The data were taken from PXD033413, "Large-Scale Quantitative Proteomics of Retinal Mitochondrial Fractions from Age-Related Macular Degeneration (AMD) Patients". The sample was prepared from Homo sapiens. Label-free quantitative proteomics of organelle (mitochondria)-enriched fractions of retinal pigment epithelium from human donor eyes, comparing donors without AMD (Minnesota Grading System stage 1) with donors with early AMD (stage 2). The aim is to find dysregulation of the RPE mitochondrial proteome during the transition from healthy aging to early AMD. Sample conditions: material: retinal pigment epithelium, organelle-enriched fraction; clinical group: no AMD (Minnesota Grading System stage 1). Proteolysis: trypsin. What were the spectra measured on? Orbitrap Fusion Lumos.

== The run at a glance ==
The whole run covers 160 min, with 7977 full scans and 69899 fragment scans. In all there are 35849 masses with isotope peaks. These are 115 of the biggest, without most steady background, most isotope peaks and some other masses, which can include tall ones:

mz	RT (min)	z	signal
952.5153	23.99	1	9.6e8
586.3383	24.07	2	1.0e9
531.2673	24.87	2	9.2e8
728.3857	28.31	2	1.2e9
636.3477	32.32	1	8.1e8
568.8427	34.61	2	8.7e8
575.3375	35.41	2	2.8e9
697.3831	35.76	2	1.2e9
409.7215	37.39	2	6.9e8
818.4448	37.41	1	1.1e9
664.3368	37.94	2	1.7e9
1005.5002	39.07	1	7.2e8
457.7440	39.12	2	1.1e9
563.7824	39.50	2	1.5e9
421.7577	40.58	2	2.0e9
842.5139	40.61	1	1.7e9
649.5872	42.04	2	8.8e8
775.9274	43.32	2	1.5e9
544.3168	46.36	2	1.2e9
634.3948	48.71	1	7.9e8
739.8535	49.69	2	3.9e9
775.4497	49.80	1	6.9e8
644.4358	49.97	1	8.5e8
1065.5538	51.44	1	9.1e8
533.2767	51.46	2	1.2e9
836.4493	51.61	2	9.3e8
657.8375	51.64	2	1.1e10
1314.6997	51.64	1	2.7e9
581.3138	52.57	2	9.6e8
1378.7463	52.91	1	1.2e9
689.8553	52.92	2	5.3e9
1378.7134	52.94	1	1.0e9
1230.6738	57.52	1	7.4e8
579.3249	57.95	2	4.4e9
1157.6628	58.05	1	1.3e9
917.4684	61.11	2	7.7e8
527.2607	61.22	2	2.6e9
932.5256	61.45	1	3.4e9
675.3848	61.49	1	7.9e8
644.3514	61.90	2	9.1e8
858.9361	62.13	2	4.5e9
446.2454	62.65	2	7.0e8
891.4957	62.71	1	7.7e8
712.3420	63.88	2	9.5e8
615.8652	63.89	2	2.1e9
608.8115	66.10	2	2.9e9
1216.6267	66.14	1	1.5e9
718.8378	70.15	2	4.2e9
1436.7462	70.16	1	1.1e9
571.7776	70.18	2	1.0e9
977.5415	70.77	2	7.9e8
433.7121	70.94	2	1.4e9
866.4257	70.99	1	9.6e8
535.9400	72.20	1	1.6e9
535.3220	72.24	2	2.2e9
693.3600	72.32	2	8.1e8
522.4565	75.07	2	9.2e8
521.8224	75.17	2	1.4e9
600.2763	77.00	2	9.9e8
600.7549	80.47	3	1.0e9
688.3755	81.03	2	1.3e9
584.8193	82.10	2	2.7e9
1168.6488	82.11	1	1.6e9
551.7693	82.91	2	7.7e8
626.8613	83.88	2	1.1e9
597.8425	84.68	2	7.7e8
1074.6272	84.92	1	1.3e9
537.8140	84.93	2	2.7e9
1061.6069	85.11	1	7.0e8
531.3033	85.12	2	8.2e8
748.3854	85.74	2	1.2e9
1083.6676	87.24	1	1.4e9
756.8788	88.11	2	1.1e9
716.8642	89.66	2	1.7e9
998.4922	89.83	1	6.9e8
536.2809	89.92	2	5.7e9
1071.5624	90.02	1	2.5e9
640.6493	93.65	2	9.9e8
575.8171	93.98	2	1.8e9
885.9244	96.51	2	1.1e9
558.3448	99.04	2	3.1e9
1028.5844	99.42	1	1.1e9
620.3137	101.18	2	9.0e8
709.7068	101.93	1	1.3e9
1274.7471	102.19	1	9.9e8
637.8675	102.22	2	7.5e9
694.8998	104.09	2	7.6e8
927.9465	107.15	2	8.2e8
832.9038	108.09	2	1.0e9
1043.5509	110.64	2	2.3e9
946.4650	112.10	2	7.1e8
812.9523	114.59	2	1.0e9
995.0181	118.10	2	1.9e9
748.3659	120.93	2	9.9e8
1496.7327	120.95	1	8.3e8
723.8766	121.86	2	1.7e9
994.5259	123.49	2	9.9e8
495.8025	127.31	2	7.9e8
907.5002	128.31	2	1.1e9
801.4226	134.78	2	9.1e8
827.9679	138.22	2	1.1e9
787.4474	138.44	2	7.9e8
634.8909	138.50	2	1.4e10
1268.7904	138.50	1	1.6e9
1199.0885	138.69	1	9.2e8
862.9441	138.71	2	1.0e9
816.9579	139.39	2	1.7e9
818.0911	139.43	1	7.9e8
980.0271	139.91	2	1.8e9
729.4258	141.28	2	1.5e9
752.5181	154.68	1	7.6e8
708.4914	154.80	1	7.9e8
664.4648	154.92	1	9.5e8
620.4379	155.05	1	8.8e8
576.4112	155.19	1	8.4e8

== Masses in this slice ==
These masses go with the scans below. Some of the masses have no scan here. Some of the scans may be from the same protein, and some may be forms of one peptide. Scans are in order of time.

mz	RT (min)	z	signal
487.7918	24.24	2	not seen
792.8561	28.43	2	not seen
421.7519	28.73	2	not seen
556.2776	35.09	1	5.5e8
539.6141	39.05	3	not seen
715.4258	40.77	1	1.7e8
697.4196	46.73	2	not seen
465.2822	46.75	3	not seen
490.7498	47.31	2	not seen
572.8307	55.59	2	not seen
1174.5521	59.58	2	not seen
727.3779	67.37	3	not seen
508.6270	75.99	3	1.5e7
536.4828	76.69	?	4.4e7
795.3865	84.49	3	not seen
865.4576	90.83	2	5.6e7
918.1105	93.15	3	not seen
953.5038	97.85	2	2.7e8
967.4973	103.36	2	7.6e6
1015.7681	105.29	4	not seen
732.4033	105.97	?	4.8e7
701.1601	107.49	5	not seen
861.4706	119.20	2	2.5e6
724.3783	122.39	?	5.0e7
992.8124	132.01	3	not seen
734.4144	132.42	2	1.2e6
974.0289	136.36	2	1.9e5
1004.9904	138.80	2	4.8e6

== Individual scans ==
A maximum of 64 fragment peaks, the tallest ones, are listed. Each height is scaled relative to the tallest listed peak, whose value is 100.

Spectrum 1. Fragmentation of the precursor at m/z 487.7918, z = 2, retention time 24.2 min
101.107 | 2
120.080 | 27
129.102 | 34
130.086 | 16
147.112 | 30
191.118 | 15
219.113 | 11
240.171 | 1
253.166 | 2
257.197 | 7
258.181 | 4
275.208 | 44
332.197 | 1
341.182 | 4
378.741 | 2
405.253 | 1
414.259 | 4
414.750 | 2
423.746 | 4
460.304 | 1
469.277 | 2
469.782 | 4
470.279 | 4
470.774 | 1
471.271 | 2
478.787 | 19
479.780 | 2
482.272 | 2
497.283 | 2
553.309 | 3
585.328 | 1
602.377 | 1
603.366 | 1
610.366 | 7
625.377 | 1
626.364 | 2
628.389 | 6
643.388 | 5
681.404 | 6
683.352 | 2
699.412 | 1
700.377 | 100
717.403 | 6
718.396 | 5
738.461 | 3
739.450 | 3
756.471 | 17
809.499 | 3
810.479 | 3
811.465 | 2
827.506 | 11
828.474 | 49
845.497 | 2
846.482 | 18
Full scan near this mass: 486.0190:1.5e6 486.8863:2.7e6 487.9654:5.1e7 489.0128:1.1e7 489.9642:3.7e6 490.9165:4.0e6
Ion assignments:
b6 700.377
b7 828.474
y2 275.208
y1-H2O 129.102
y1 147.112
F immonium 120.080
parent-H2O++ 478.787
y6 756.471
y1-NH3 130.086
a2 191.118
y7 827.506
b2 219.113
y2-H2O 257.197
y5 643.388
y7++ 414.259
y2-NH3 258.181
internal PDK 341.182
y6-H2O 738.461
y6-NH3 739.450
y7-NH3 810.479
y7-H2O 809.499
internal IRPD 482.272
y6++ 378.741
K immonium 101.107
internal RPDK 497.283
y5-NH3 626.364
y4-H2O 469.277
b6-NH3 683.352
b4-NH3 471.271
y7-H2O++ 405.253
y5-H2O 625.377
b3 332.197
Proposed peptide: FAIRPDKK, 0.99
Protein: NADH-cytochrome b5 reductase 3 (CYB5R3, P00387)

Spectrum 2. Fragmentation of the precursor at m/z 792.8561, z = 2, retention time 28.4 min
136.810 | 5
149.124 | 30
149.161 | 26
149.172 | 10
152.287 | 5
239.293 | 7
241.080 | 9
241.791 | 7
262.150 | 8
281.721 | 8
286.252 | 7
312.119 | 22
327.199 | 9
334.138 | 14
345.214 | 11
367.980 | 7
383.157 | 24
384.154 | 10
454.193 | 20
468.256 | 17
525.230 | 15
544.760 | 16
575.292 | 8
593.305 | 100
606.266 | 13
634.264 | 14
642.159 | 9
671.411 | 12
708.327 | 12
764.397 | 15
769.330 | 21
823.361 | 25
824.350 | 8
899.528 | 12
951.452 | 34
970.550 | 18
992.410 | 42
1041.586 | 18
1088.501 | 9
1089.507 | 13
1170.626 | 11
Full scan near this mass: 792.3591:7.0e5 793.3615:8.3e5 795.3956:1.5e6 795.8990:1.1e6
Ion assignments:
y5 593.305
b8 992.410
y8 951.452
y7 823.361
y9++ 544.760
b5 634.264
b3 334.138
a5 606.266
y6 708.327
y9 1088.501
y5-H2O 575.292
Proposed peptide: FGEYHKDDPSSFR, 0.99
Protein: Protein transport protein Sec23A (SEC23A, Q15436)

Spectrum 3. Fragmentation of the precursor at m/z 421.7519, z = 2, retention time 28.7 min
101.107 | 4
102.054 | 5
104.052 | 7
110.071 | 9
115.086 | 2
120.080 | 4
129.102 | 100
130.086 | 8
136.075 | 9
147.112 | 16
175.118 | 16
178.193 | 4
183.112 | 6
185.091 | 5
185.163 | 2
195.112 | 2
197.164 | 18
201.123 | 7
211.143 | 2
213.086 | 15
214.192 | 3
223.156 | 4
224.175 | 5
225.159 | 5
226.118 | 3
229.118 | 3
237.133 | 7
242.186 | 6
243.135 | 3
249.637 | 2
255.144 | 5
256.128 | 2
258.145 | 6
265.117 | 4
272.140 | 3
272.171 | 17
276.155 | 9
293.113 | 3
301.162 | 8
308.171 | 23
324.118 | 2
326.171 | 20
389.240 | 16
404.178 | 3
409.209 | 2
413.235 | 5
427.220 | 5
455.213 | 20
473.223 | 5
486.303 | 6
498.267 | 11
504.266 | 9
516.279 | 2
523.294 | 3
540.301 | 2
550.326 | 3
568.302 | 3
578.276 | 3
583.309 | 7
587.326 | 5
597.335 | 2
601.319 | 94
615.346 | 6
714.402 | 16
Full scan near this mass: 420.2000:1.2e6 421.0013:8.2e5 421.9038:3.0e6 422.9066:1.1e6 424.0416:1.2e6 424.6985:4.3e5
Ion assignments:
y1-H2O 129.102
y5 601.319
internal PDLE 455.213
internal LPD 326.171
y6 714.402
y1 147.112
y3 389.240
y2 276.155
y4 504.266
y1-NH3 130.086
y5++ 301.162
y5-H2O 583.309
b2 242.186
y2-H2O 258.145
b2-H2O 224.175
E immonium 102.054
b2-NH3 225.159
parent-NH3++ 413.235
a1 101.107
a2 214.192
b5-NH3 550.326
Proposed peptide: KLPDLEK, 0.99
Protein: Golgi-resident adenosine 3',5'-bisphosphate 3'-phosphatase (BPNT2, Q9NX62)

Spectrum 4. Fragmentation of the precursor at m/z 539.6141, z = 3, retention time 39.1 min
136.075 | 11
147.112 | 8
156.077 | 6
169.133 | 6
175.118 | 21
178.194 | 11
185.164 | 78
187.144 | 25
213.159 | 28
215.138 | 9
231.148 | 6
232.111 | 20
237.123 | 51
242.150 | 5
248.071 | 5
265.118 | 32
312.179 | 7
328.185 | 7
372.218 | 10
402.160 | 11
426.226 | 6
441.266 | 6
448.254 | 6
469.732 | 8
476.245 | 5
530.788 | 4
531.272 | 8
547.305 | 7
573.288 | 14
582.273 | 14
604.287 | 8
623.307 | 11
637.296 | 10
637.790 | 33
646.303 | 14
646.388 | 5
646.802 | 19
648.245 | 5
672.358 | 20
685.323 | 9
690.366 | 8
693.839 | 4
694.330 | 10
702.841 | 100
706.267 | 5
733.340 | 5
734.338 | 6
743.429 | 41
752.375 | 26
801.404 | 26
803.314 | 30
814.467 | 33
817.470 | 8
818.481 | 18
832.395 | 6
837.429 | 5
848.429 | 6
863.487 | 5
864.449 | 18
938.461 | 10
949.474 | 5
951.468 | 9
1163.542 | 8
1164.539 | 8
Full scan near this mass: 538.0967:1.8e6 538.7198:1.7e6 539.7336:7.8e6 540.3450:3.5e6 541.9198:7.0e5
Ion assignments:
y12++ 702.841
a2 185.164
y11-NH3++ 637.790
b2 213.159
y6 801.404
y13++ 752.375
y1 175.118
y5 672.358
y11++ isotope 646.802
y4 573.288
y11++ 646.303
y10++ 582.273
y12-NH3++ 694.330
y11-H2O++ 637.296
y7 938.461
y10 isotope 1164.539
y7++ 469.732
y10 1163.542
y2 312.179
y3 426.226
internal LQ 242.150
y12-H2O++ 693.839
Proposed peptide: IVLQN(-nh3)GAHEVFNHR, 0.70
Protein: Quinone oxidoreductase (CRYZ, Q08257), if the peptide is right

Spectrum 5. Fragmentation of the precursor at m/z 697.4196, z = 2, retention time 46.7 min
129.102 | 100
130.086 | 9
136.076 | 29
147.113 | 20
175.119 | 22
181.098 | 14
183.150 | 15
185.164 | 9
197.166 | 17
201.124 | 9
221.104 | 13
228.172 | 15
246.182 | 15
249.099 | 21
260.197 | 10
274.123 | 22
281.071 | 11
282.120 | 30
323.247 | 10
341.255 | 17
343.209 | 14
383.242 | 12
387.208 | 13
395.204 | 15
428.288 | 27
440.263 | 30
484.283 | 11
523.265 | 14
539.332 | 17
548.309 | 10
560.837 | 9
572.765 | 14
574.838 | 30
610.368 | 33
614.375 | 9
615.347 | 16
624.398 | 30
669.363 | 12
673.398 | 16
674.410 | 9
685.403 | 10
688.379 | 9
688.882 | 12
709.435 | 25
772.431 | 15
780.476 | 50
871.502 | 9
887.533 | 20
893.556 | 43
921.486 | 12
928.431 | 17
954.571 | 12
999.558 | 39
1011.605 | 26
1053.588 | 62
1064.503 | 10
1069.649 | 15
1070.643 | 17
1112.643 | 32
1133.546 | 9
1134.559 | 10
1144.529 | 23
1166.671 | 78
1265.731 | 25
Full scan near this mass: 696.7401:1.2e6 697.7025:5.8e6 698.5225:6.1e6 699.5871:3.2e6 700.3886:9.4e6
Ion assignments:
y1-H2O 129.102
y11 1166.671
y10 1053.588
y8 780.476
y9 893.556
y6 610.368
b11++ 574.838
y4 440.263
b10 1011.605
y12 1265.731
y7 709.435
internal LC(cam) 274.123
y1 147.113
b3 341.255
y5 539.332
b2 228.172
y2 246.182
b6++ 343.209
internal LC(cam)L 387.208
y3 383.242
b9 954.571
b3-H2O 323.247
b6 685.403
y1-NH3 130.086
b5 614.375
Proposed peptide: KVLC(cam)LAVAVGHVK, 0.99
Protein: Large ribosomal subunit protein uL1 (RPL10A, P62906)

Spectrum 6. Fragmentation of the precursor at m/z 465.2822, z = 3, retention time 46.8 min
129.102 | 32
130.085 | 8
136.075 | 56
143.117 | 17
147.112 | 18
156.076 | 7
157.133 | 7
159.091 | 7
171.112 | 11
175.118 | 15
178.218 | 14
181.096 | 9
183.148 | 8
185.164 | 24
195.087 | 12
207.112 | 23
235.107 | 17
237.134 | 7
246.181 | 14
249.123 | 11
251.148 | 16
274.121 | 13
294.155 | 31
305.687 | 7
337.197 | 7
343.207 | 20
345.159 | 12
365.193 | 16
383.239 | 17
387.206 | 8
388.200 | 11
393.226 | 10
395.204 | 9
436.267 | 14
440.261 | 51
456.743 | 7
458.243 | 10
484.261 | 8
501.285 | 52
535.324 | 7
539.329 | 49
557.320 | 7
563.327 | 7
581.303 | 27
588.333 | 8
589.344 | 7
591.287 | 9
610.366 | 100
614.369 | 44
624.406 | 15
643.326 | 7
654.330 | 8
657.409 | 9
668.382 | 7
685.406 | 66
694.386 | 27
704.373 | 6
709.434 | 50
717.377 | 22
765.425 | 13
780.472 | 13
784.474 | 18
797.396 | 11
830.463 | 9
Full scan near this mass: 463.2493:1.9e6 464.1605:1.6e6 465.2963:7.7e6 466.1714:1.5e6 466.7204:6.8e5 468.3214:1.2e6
Same neutral mass as scan 5, at another charge and at about the same time. The peaks in common include that scan's y1, y2, y3, y4, y5, y6, y7 and y8.
Ion assignments:
y6 610.366
b6 685.406
b4 501.285
y4 440.261
y7 709.434
y5 539.329
b5 614.369
y1-H2O 129.102
internal VGH 294.155
b6++ 343.207
b7 784.474
y1 147.112
internal AV-CO 143.117
y3 383.239
b4++ 251.148
internal AVGH 365.193
y2 246.181
y8 780.472
internal LC(cam) 274.121
internal C(cam)LA 345.159
internal GH 195.087
internal AV 171.112
internal VGHV 393.226
internal LC(cam)LA 458.243
a6 657.409
internal LC(cam)L 387.206
y1-NH3 130.085
b4-NH3 484.261
b6-NH3 668.382
internal HV 237.134
y6++ 305.687
Proposed peptide: KVLC(cam)LAVAVGHVK, 0.99
Protein: Large ribosomal subunit protein uL1 (RPL10A, P62906)
Another precursor seems to contribute: YALSVGYR, charge 2, m/z 464.75; its peaks: y1 175.118, b2 235.107, y3 395.204, y5 581.303, y6 694.386, y7 765.425

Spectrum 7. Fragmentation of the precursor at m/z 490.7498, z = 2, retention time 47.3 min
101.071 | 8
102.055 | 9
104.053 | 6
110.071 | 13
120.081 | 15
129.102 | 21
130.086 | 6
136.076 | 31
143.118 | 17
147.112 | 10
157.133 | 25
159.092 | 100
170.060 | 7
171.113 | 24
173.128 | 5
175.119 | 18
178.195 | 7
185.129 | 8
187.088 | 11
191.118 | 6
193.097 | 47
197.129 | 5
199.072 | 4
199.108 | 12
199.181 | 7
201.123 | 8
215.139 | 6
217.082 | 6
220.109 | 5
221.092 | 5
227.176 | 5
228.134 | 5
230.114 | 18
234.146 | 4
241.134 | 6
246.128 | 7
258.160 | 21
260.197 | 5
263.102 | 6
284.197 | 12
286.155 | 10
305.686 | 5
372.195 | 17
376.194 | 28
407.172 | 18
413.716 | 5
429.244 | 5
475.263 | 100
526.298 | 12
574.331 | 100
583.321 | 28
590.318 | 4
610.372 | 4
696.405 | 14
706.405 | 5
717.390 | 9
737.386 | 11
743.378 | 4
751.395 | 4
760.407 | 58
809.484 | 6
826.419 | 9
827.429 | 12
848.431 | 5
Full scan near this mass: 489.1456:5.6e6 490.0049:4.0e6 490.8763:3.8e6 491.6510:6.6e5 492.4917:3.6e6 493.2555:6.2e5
Ion assignments:
y4 475.263
W immonium 159.092
y5 574.331
y6 760.407
a2 193.097
Y immonium 136.076
y3 376.194
internal WV-CO 258.160
b3 407.172
y1 175.119
y6-NH3++ 372.195
internal WV 286.155
b2 221.092
y6-NH3 743.378
Proposed peptide: GYWVVSNR, 0.98
Protein: Tripeptidyl-peptidase 1 (TPP1, O14773)

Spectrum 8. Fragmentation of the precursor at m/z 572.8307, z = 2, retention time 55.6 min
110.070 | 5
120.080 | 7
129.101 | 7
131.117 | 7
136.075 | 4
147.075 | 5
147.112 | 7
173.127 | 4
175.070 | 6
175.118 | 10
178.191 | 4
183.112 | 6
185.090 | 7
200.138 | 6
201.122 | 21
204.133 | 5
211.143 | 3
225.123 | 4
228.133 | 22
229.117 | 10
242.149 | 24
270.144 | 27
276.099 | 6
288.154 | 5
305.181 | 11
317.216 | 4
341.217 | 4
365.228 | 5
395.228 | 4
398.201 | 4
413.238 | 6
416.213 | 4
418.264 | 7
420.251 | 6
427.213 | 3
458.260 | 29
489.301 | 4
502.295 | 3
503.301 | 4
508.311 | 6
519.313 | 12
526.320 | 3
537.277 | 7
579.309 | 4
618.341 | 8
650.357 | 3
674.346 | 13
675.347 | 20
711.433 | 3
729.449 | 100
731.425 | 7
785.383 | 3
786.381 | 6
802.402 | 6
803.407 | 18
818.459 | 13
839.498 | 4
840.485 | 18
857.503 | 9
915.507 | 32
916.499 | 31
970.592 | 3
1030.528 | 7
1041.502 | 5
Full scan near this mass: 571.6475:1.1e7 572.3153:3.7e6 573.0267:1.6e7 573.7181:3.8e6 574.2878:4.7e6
Ion assignments:
y7 729.449
b3-H2O 270.144
y8-NH3 840.485
y5 519.313
y8 857.503
y1 147.112
y4 418.264
y1-H2O 129.101
b2 175.070
y8-H2O++ 420.251
internal PITT 413.238
b3 288.154
y2 204.133
y7++ 365.228
a2 147.075
y3 317.216
b4 416.213
b4-H2O 398.201
y8-H2O 839.498
y9 970.592
internal PITTL 526.320
y7-H2O 711.433
Proposed peptide: SSLQPITTLGK, 0.99
Protein: Inactive tyrosine-protein kinase 7 (PTK7, Q13308)
Another precursor seems to contribute: INLQGDIVDR, charge 2, m/z 571.81; its peaks: y1 175.118, b2 228.133, b3 341.217, y4 502.295, y6 674.346, y7 802.402

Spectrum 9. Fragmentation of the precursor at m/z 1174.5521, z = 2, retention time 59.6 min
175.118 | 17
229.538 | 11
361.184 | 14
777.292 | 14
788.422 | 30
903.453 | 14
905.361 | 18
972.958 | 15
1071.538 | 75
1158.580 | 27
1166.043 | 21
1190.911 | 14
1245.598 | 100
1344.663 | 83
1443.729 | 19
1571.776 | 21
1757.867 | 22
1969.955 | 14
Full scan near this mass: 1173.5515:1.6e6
Ion assignments:
y12 1245.598
y13 1344.663
y10 1071.538
y7 788.422
y11 1158.580
y17 1757.867
y15 1571.776
parent-NH3++ 1166.043
y14 1443.729
b8 905.361
y1 175.118
y3 361.184
b7 777.292
y8 903.453
Proposed peptide: EFQDAGEQVVSSPADVAEKADR, 0.99
Protein: 3-hydroxyisobutyrate dehydrogenase, mitochondrial (HIBADH, P31937)

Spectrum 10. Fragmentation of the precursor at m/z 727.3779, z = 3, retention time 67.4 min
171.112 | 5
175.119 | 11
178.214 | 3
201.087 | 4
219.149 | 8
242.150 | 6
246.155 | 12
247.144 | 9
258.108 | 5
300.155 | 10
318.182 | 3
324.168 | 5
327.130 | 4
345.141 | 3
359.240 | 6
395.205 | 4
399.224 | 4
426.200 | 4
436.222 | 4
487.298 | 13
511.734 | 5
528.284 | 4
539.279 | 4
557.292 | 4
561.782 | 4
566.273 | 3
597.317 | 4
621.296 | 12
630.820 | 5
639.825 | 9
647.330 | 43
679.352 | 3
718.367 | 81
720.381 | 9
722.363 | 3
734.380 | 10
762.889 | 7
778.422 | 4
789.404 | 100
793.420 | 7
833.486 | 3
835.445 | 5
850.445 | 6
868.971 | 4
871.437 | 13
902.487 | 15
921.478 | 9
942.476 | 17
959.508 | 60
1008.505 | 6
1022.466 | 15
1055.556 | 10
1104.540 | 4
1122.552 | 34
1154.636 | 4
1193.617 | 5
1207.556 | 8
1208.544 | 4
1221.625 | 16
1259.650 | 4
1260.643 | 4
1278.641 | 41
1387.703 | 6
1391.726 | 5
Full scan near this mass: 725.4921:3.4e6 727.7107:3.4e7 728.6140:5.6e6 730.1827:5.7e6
Ion assignments:
y7 789.404
y6 718.367
y9 959.508
y5 647.330
b15 1278.641
b13 1122.552
y9-NH3 942.476
b14 1221.625
y8 902.487
y4 487.298
y2 246.155
y1 175.119
b15++ 639.825
b10 921.478
b8 793.420
y16++ 762.889
y3 359.240
y15 1387.703
internal QI 242.150
b9 850.445
b11 1008.505
b3 258.108
internal GL 171.112
b15-H2O++ 630.820
b16 1391.726
y5++ 324.168
b15-H2O 1260.643
y7++ 395.205
y13 1259.650
b6 557.292
b13-H2O 1104.540
b5-H2O 426.200
y18++ 868.971
b4-H2O 327.130
b13++ 561.782
b6-H2O 539.279
b4 345.141
Proposed peptide: AGESVLVHGASGGVGLAAC(cam)QIAR, 0.99
Protein: Quinone oxidoreductase (CRYZ, Q08257)

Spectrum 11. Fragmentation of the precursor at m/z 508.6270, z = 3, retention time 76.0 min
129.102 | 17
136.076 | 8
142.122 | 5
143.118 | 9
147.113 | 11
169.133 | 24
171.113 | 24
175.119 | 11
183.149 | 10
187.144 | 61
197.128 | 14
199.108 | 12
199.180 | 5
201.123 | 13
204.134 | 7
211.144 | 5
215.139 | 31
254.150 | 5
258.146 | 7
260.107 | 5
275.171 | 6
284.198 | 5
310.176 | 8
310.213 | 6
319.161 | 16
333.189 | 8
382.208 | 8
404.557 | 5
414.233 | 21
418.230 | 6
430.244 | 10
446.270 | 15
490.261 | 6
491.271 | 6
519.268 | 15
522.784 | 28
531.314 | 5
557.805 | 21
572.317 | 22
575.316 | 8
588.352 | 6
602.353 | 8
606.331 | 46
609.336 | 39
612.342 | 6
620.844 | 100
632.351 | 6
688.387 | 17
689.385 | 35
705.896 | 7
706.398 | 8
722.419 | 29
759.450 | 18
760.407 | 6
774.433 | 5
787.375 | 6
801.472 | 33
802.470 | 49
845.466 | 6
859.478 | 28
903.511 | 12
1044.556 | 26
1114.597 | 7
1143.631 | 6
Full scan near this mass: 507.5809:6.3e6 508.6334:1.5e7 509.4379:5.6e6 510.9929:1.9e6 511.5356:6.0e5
Ion assignments:
y11++ 620.844
y5 609.336
y6 722.419
y7 859.478
y9++ 522.784
y9 1044.556
internal PV-CO 169.133
b2 171.113
y10++ 572.317
y11+++ 414.233
internal PVGQH 519.268
y4 446.270
internal PV 197.128
internal LS 201.123
y1 175.119
y7++ 430.244
internal LP-CO 183.149
a2 143.118
y3 333.189
Y immonium 136.076
y13++ isotope 706.398
internal PVGQ 382.208
y13++ 705.896
internal PVGQHI 632.351
y10 1143.631
internal LPV 310.213
internal PVG 254.150
b3 284.198
internal LP 211.144
Proposed peptide: LGLPVGQHIYLSAR, 0.99
Protein: NADH-cytochrome b5 reductase 3 (CYB5R3, P00387)

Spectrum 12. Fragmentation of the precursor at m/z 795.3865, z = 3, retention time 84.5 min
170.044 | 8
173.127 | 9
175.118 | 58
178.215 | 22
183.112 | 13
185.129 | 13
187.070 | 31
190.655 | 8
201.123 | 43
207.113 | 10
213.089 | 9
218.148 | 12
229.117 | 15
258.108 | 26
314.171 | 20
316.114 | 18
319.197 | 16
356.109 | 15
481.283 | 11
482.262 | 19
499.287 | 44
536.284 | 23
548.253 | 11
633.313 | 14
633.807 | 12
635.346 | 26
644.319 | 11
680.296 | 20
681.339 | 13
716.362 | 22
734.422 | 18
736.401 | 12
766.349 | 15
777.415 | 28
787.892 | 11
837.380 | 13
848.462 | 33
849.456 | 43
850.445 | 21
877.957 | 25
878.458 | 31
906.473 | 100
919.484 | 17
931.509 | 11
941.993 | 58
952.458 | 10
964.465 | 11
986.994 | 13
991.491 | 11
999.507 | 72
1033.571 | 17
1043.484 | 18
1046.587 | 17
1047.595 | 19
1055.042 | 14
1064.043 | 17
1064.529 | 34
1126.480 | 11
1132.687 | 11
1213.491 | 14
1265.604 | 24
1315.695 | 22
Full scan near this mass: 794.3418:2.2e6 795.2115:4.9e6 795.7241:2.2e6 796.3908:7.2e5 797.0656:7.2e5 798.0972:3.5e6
Ion assignments:
y17++ 906.473
y19++ 999.507
y18++ 941.993
y1 175.118
y15++ 849.456
y7 848.462
y16++ isotope 878.458
internal GE 187.070
b3 258.108
y5 635.346
y16++ 877.957
y4 536.284
y12 1315.695
internal DVV 314.171
y9 isotope 1047.595
internal GEE 316.114
y6 734.422
y9 1046.587
y20++ 1064.043
y20-H2O++ 1055.042
y13++ 736.401
Proposed peptide: AGEEDAGGPERPGDVVNVVFVDR, 0.99
Protein: Ferredoxin-2, mitochondrial (FDX2, Q6P4F2)

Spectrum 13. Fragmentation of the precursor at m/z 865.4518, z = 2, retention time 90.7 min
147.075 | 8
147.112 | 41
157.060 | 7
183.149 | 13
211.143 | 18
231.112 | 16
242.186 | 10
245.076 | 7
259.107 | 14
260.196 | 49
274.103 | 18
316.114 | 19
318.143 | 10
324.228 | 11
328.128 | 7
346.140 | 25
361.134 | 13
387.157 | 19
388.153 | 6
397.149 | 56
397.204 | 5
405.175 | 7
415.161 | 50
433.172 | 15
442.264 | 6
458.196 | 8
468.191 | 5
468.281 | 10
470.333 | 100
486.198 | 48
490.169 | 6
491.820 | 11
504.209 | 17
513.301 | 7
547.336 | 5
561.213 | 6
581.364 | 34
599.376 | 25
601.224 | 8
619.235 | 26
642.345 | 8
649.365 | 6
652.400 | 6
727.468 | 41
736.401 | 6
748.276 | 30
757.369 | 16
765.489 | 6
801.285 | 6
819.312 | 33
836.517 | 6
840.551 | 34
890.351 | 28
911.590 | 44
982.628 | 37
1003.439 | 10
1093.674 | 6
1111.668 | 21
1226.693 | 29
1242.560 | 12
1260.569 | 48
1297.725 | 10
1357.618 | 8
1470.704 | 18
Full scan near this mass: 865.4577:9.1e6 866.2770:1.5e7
Ion assignments:
y4 470.333
b4-H2O 415.161
y2 260.196
b5-H2O 486.198
b12 1260.569
y8 911.590
y6 727.468
y1 147.112
y9 982.628
y5-H2O 581.364
y7 840.551
b8 819.312
b7 748.276
y11 1226.693
b9 890.351
b6 619.235
b3 346.140
y5 599.376
y10 1111.668
internal ADE 316.114
internal SAD 274.103
internal PI 211.143
b14 1470.704
b5 504.209
a2 231.112
b4 433.172
b2 259.107
internal SSAD 361.134
internal PI-CO 183.149
b12-H2O 1242.560
internal PII 324.228
y9++ 491.820
internal LKEP 468.281
y2-H2O 242.186
y12 1297.725
a3 318.143
b10 1003.439
b13 1357.618
b6-H2O 601.224
a4 405.175
internal DE 245.076
b3-H2O 328.128
y14++ 736.401
y12++ 649.365
internal ALKE 442.264
y10-H2O++ 547.336
Proposed peptide: (pyro)-QFSSADEAALKEPIIK, 0.99
Protein: Methylcrotonoyl-CoA carboxylase beta chain, mitochondrial (MCCC2, Q9HCC0)

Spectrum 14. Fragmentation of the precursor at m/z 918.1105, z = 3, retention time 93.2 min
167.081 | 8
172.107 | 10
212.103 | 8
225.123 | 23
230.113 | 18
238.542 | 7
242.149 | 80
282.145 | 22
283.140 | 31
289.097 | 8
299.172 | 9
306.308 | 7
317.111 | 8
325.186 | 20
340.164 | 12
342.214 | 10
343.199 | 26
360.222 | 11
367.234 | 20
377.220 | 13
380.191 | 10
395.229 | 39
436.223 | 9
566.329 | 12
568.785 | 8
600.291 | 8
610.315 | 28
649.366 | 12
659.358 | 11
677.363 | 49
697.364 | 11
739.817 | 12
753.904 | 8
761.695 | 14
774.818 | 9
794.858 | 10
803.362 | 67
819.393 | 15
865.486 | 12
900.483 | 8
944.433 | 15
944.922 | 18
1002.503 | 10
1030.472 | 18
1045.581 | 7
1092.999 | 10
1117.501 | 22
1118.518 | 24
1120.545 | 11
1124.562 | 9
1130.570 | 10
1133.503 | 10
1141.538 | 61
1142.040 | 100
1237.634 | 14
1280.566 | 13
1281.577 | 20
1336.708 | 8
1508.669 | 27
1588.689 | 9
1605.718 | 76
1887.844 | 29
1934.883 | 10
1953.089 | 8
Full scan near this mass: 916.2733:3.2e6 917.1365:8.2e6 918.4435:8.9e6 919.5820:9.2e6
Ion assignments:
y20++ isotope 1142.040
b2 242.149
y13 1605.718
y13++ 803.362
y20++ 1141.538
internal PPSL 395.229
internal PGQ 283.140
y16 1887.844
y4 610.315
y12 1508.669
b3 343.199
b2-NH3 225.123
internal PPS 282.145
y9 1117.501
b3-H2O 325.186
y10 isotope 1281.577
internal QT 230.113
y8 1030.472
y16++ 944.433
y10 1280.566
b8 865.486
y13-NH3++ 794.858
y19++ 1092.999
b11-NH3 1130.570
internal PGQP 380.191
y13-NH3 1588.689
internal QT-H2O 212.103
Proposed peptide: LQTQPPSLPGQPPMYSGTFDC(cam)FRK, 0.90
Protein: Mitochondrial carnitine/acylcarnitine carrier protein (SLC25A20, O43772)

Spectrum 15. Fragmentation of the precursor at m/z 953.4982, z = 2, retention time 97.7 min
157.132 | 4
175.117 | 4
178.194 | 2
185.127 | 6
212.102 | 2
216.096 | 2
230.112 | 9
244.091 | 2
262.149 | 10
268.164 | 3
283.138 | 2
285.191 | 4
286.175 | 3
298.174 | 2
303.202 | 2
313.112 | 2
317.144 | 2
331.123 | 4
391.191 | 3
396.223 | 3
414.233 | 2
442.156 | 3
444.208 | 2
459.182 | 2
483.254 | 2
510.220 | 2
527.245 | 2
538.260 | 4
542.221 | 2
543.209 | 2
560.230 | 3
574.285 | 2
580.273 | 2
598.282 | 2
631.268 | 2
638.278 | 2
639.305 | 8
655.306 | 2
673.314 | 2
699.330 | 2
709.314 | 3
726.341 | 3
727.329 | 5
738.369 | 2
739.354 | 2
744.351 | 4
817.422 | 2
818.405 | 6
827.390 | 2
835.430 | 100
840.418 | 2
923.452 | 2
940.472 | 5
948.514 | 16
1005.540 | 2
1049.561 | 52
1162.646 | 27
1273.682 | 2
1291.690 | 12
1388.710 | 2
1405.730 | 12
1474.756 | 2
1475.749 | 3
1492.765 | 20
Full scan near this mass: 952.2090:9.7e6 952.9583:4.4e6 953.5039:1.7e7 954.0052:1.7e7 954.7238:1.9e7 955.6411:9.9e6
Ion assignments:
y7 835.430
y9 1049.561
y10 1162.646
y13 1492.765
y8 948.514
y11 1291.690
y12 1405.730
y2 262.149
internal TQ 230.112
y5 639.305
b2 185.127
y7-NH3 818.405
b9-H2O 940.472
b7-NH3 727.329
b7 744.351
internal SNE 331.123
a2 157.132
y4 538.260
y1 175.117
y3 391.191
b3-H2O 268.164
y13-NH3 1475.749
b7-H2O 726.341
b4-H2O 396.223
b3 286.175
y6 738.369
y7-H2O 817.422
b6-NH3 598.282
y13-H2O 1474.756
internal SNEI 444.208
internal TQS 317.144
y11-H2O 1273.682
internal TQ-H2O 212.102
y12-NH3 1388.710
internal PVT 298.174
internal QSNE 459.182
b4 414.233
b5-H2O 483.254
internal NE 244.091
internal QS 216.096
internal SNE-H2O 313.112
b8-NH3 840.418
internal PVTFE 574.285
Proposed peptide: LATQSNEITIPVTFESR, 0.99
Protein: Heat shock protein beta-1 (HSPB1, P04792)

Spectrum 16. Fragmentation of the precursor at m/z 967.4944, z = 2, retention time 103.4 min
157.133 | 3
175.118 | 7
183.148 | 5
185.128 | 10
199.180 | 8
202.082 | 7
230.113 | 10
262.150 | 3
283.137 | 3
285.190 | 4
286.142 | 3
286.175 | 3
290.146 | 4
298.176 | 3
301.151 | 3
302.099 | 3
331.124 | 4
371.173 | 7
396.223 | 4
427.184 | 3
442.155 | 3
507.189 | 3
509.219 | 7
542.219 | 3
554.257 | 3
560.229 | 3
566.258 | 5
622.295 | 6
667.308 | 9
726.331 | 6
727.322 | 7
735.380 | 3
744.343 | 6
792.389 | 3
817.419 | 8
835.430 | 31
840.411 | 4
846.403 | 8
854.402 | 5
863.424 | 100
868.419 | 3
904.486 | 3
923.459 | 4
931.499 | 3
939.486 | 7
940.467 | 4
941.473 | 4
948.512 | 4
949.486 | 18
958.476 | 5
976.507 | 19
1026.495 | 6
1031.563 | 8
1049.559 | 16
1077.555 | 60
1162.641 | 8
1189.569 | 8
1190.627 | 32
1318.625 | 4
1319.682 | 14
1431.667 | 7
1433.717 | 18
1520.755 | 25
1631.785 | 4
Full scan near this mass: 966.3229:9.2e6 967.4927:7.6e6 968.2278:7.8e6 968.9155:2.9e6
Relative to scan 15, this peptide measures about 27.99 Da heavier. The peaks in common include scan 15's b2, b3, b7 and y1. Moved by the same mass: that scan's y2 to 290.146, y4 to 566.258, y5 to 667.308, y7 to 863.424, y8 to 976.507.
Ion assignments:
y7 863.424
y9 1077.555
y10 1190.627
y13 1520.755
y8 976.507
y12 1433.717
y11 1319.682
internal TQ 230.113
b2 185.128
y5 667.308
y7-NH3 846.403
internal SN 202.082
y1 175.118
b7-NH3 727.322
b7 744.343
y4 566.258
b9 958.476
y2 290.146
y14-NH3 1631.785
b4-H2O 396.223
b9-H2O isotope 941.473
b9-H2O 940.467
b8-NH3 840.411
internal SNE 331.124
a2 157.133
internal ATQ 301.151
internal PVT 298.176
b3 286.175
internal ATQ-H2O 283.137
Proposed peptide: LATQSNEITIPVTFES(fo)R, 0.85
Protein: Heat shock protein beta-1 (HSPB1, P04792)

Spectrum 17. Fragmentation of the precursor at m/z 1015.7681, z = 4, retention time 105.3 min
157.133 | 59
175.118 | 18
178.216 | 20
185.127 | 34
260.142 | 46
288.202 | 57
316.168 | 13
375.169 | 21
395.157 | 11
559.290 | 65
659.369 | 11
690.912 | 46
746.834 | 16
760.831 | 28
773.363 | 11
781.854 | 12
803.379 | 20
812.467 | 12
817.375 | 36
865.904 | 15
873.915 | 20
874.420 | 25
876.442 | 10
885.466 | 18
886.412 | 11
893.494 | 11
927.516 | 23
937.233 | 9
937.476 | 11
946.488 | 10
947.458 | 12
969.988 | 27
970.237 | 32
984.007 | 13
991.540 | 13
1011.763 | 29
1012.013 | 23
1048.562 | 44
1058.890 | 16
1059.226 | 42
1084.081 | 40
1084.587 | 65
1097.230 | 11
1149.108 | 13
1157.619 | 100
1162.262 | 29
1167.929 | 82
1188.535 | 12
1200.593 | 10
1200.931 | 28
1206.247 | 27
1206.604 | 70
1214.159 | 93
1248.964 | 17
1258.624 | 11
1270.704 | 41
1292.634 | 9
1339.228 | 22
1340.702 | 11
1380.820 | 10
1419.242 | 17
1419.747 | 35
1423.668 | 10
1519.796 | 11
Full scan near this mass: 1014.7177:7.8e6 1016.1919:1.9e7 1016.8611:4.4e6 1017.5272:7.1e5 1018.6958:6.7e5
Ion assignments:
y19++ 1157.619
y20++ 1214.159
y29+++ 1167.929
b5 559.290
y18++ isotope 1084.587
a2 157.133
y2 288.202
internal MK 260.142
y11++ 690.912
y17++ 1048.562
y26+++ isotope 1059.226
y21++ 1270.704
y18++ 1084.081
b14++ 817.375
y23++ isotope 1419.747
b2 185.127
b13++ 760.831
b15++ isotope 874.420
y15++ 927.516
y22++ 1339.228
internal MKD 375.169
b15++ 873.915
y1 175.118
y7 885.466
y23++ 1419.242
y31+++ 1248.964
y26+++ 1058.890
b3 316.168
y16++ 991.540
y19-NH3++ 1149.108
b16++ 947.458
y13++ 812.467
y5 659.369
y27+++ 1097.230
y23+++ 946.488
y11 1380.820
y32+++ 1292.634
Proposed peptide: AIMKDPDDHTVC(cam)HLLFANQTEKDILLRPELEELR, 0.99
Protein: NADH-cytochrome b5 reductase 3 (CYB5R3, P00387)

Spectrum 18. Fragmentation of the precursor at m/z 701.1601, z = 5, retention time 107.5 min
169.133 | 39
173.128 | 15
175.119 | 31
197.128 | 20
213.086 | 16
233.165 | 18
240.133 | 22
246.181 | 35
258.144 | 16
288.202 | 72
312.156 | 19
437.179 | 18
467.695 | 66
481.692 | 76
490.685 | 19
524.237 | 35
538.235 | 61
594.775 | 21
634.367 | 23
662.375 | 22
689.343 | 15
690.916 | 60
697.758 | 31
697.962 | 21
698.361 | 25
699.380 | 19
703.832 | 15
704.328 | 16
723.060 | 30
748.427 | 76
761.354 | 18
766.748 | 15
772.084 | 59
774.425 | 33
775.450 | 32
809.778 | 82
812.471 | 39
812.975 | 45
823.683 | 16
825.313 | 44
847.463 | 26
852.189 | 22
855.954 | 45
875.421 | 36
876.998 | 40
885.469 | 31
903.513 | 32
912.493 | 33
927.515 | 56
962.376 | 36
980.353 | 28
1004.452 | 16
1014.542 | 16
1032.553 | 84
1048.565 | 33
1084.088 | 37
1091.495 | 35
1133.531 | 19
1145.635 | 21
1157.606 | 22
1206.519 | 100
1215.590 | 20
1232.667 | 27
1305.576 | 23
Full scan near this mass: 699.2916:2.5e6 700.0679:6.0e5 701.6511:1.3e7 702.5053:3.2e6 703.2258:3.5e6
Relative to scan 17, this peptide measures about 558.28 Da lighter. Recurring here: scan 17's y2, y7, y11++, y13++, y15++, y17++, y18++ and y19++. Moved by the same mass, divided by the ion's charge: that scan's b13++ to 481.692 (b8++ here), b14++ to 538.235 (b9++ here), b15++ to 594.775 (b10++ here).
Ion assignments:
y20+++ 809.778
b8++ 481.692
y12++ 748.427
y2 288.202
b9++ 538.235
y11++ 690.916
y19+++ 772.084
y15++ 927.515
y13++ isotope 812.975
b7 825.313
y14++ 876.998
y13++ 812.471
y18++ 1084.088
b8 962.376
y17++ 1048.565
y7 885.469
parent-NH3^5 697.758
y1 175.119
y18+++ 723.060
y21+++ 847.463
y10++ 634.367
internal EK-H2O 240.133
y19++ 1157.606
parent-NH3^5 isotope 697.962
b10++ 594.775
y17+++ 699.380
b2 213.086
b12++ isotope 704.328
internal EK 258.144
b12++ 703.832
Proposed peptide: PDDHTVC(cam)HLLFANQTEKDILLRPELEELR, 0.99
Protein: NADH-cytochrome b5 reductase 3 (CYB5R3, P00387)

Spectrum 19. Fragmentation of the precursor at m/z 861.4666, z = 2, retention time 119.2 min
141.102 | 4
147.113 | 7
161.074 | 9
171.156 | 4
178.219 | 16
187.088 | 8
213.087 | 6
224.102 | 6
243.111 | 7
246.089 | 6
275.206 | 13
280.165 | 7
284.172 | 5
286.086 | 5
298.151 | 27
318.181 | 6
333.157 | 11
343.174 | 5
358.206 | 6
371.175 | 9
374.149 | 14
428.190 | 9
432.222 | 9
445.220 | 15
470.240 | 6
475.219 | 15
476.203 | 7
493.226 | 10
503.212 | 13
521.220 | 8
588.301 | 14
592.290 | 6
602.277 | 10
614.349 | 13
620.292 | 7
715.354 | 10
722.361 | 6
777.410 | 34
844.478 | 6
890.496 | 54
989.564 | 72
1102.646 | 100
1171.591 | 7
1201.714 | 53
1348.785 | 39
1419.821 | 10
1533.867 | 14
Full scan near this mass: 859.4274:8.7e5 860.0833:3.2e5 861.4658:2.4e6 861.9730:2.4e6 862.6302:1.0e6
Ion assignments:
y9 1102.646
y8 989.564
y7 890.496
y10 1201.714
y11 1348.785
y6 777.410
y14 1533.867
b5 374.149
y2 275.206
b6-H2O 503.212
y5 614.349
internal GGAF 333.157
b7-H2O 602.277
b8-H2O 715.354
y12 1419.821
a6 493.226
a2 161.074
b6 521.220
b7 620.292
y1 147.113
a7 592.290
b3 246.089
internal AFV 318.181
Proposed peptide: GMGGAFVLVLYD(-h2o)EIKK, 0.40; or GMGGAFVLVLYD(-h2o)ELKK, 0.40; or GMGGAFVLVLYDE(-h2o)IKK, 0.10
Protein: ADP/ATP translocase 1 (SLC25A4, P12235) (or a close relative)

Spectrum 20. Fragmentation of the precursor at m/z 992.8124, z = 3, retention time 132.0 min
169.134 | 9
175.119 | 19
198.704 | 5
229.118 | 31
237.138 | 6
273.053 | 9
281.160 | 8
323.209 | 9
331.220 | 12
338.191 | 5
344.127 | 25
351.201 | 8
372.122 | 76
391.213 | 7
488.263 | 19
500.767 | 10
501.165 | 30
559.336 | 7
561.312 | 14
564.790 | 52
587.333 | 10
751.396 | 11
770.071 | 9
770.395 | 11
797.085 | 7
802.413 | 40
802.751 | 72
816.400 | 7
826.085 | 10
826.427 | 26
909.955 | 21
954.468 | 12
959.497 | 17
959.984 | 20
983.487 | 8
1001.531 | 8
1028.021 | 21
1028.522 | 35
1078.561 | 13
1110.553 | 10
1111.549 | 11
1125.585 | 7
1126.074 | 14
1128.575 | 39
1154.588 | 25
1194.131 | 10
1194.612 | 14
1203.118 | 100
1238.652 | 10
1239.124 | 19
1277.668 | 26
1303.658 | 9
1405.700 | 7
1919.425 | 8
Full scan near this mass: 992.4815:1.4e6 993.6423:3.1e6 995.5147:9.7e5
Ion assignments:
y21++ 1203.118
b3 372.122
y10++ 564.790
y10 1128.575
y17++ isotope 1028.522
internal EV 229.118
b4 501.165
a3 344.127
y20++ 1154.588
y15++ 909.955
y17++ 1028.021
internal PGPVH 488.263
y1 175.119
y16++ 959.497
y4 561.312
y21-NH3++ 1194.612
y19++ 1126.074
y2 331.220
y10-NH3 1111.549
y10-H2O 1110.553
y8++ 500.767
y22++ 1238.652
internal PGPVHV 587.333
y21-H2O++ 1194.131
b2 273.053
y8-NH3 983.487
internal PGPV 351.201
y4++ 281.160
Proposed peptide: C(pyrocam)EVEAPGPVHVYWLLDGAPVQDTERR, 0.75
Protein: Inactive tyrosine-protein kinase 7 (PTK7, Q13308), if the peptide is right

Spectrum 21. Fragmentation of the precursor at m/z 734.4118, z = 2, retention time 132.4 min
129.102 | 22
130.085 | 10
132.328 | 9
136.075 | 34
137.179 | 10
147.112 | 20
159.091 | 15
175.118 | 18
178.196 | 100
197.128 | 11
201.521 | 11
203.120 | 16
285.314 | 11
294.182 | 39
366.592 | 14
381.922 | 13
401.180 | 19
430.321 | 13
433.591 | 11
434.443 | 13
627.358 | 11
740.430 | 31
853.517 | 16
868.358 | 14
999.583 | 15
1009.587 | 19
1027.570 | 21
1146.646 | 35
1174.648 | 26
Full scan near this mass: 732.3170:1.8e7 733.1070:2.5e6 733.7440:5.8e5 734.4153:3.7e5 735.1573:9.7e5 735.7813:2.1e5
Ion assignments:
y2 294.182
b6 740.430
b10 1174.648
y1-H2O 129.102
b9 1027.570
y1 147.112
b3 401.180
b7 853.517
a9 999.583
b5 627.358
y1-NH3 130.085
Proposed peptide: REDLLIISSFFK, 0.99
Protein: Transport and Golgi organization protein 1 homolog (MIA3, Q5JRA6)

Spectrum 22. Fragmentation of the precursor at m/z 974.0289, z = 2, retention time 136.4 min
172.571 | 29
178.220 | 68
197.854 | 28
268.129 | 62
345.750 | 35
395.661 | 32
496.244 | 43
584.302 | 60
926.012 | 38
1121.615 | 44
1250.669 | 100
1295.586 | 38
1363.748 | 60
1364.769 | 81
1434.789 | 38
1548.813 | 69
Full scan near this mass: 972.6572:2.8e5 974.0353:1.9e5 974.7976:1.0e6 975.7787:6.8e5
Ion assignments:
y12 1250.669
y15 1548.813
b3-H2O 268.129
b6 584.302
y13 1363.748
y11 1121.615
b5-NH3 496.244
y14 1434.789
Proposed peptide: PTSINAIEAYSGANGILKK, 0.90
Protein: 3-hydroxyisobutyrate dehydrogenase, mitochondrial (HIBADH, P31937)

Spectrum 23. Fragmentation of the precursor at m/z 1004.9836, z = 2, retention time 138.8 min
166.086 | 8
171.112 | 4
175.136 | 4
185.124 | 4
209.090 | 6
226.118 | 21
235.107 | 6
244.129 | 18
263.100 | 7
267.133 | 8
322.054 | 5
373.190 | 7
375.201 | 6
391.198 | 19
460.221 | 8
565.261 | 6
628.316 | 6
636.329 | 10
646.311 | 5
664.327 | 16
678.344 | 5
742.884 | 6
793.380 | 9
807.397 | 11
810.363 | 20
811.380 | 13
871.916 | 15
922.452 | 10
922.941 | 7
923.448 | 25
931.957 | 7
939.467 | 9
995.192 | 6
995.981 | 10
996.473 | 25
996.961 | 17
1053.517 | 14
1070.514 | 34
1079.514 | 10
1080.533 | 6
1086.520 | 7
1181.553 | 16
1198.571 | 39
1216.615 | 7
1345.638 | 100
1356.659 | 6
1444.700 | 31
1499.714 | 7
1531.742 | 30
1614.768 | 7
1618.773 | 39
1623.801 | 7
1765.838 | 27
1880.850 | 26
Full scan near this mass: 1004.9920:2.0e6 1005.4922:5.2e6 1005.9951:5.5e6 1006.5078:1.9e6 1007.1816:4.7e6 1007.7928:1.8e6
Ion assignments:
y10 1345.638
y13 1618.773
y9 1198.571
y8 1070.514
y11 1444.700
y12 1531.742
y14 1765.838
y15 1880.850
y7 923.448
parent-NH3++ 996.473
b2-H2O 226.118
y6 810.363
b3 391.198
b2 244.129
b6 664.327
y9-NH3 1181.553
b14++ 871.916
b13++ 807.397
b15++ 922.452
parent-H2O++ 995.981
b8 939.467
b7-H2O 793.380
b4-H2O 460.221
y2 267.133
y1 166.086
b3-H2O 373.190
b9 1086.520
internal DF 263.100
b12++ 742.884
internal FS 235.107
internal VFQ 375.201
b5 565.261
b6-H2O 646.311
Proposed peptide: KDFSSVFQFLREEETF, 0.99
Protein: 3-hydroxyisobutyrate dehydrogenase, mitochondrial (HIBADH, P31937)

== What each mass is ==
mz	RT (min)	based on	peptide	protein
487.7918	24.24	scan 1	FAIRPDKK	CYB5R3
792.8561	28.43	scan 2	FGEYHKDDPSSFR	SEC23A
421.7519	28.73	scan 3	KLPDLEK	BPNT2
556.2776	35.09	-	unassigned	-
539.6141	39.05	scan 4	IVLQN(-nh3)GAHEVFNHR (uncertain)	CRYZ, if the peptide is right
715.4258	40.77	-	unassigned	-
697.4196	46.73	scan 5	KVLC(cam)LAVAVGHVK	RPL10A
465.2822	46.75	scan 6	KVLC(cam)LAVAVGHVK	RPL10A
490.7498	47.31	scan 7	GYWVVSNR	TPP1
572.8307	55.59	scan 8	SSLQPITTLGK	PTK7
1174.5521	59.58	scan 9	EFQDAGEQVVSSPADVAEKADR	HIBADH
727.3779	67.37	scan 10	AGESVLVHGASGGVGLAAC(cam)QIAR	CRYZ
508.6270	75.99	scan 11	LGLPVGQHIYLSAR	CYB5R3
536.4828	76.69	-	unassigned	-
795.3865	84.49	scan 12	AGEEDAGGPERPGDVVNVVFVDR	FDX2
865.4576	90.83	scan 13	(pyro)-QFSSADEAALKEPIIK	MCCC2
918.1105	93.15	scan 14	LQTQPPSLPGQPPMYSGTFDC(cam)FRK	SLC25A20
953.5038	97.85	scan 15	LATQSNEITIPVTFESR	HSPB1
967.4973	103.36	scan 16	LATQSNEITIPVTFES(fo)R	HSPB1
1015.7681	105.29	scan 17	AIMKDPDDHTVC(cam)HLLFANQTEKDILLRPELEELR	CYB5R3
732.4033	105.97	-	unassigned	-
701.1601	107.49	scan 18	PDDHTVC(cam)HLLFANQTEKDILLRPELEELR	CYB5R3
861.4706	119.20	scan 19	GMGGAFVLVLYD(-h2o)EIKK (site uncertain)	SLC25A4 (or a close relative)
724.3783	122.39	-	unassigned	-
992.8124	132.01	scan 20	C(pyrocam)EVEAPGPVHVYWLLDGAPVQDTERR (uncertain)	PTK7, if the peptide is right
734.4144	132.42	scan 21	REDLLIISSFFK	MIA3
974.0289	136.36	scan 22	PTSINAIEAYSGANGILKK	HIBADH
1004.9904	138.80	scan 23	KDFSSVFQFLREEETF	HIBADH

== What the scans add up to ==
- Scans 1, 11, 17 and 18: 4 peptides of NADH-cytochrome b5 reductase 3 (CYB5R3, P00387). These scans cover residues 71-84, 157-164 and 193-226 of its 301 residues.
- Scans 9, 22 and 23: 3 peptides of 3-hydroxyisobutyrate dehydrogenase, mitochondrial (HIBADH, P31937). These scans cover residues 77-98, 104-122 and 321-336 of its 336 residues.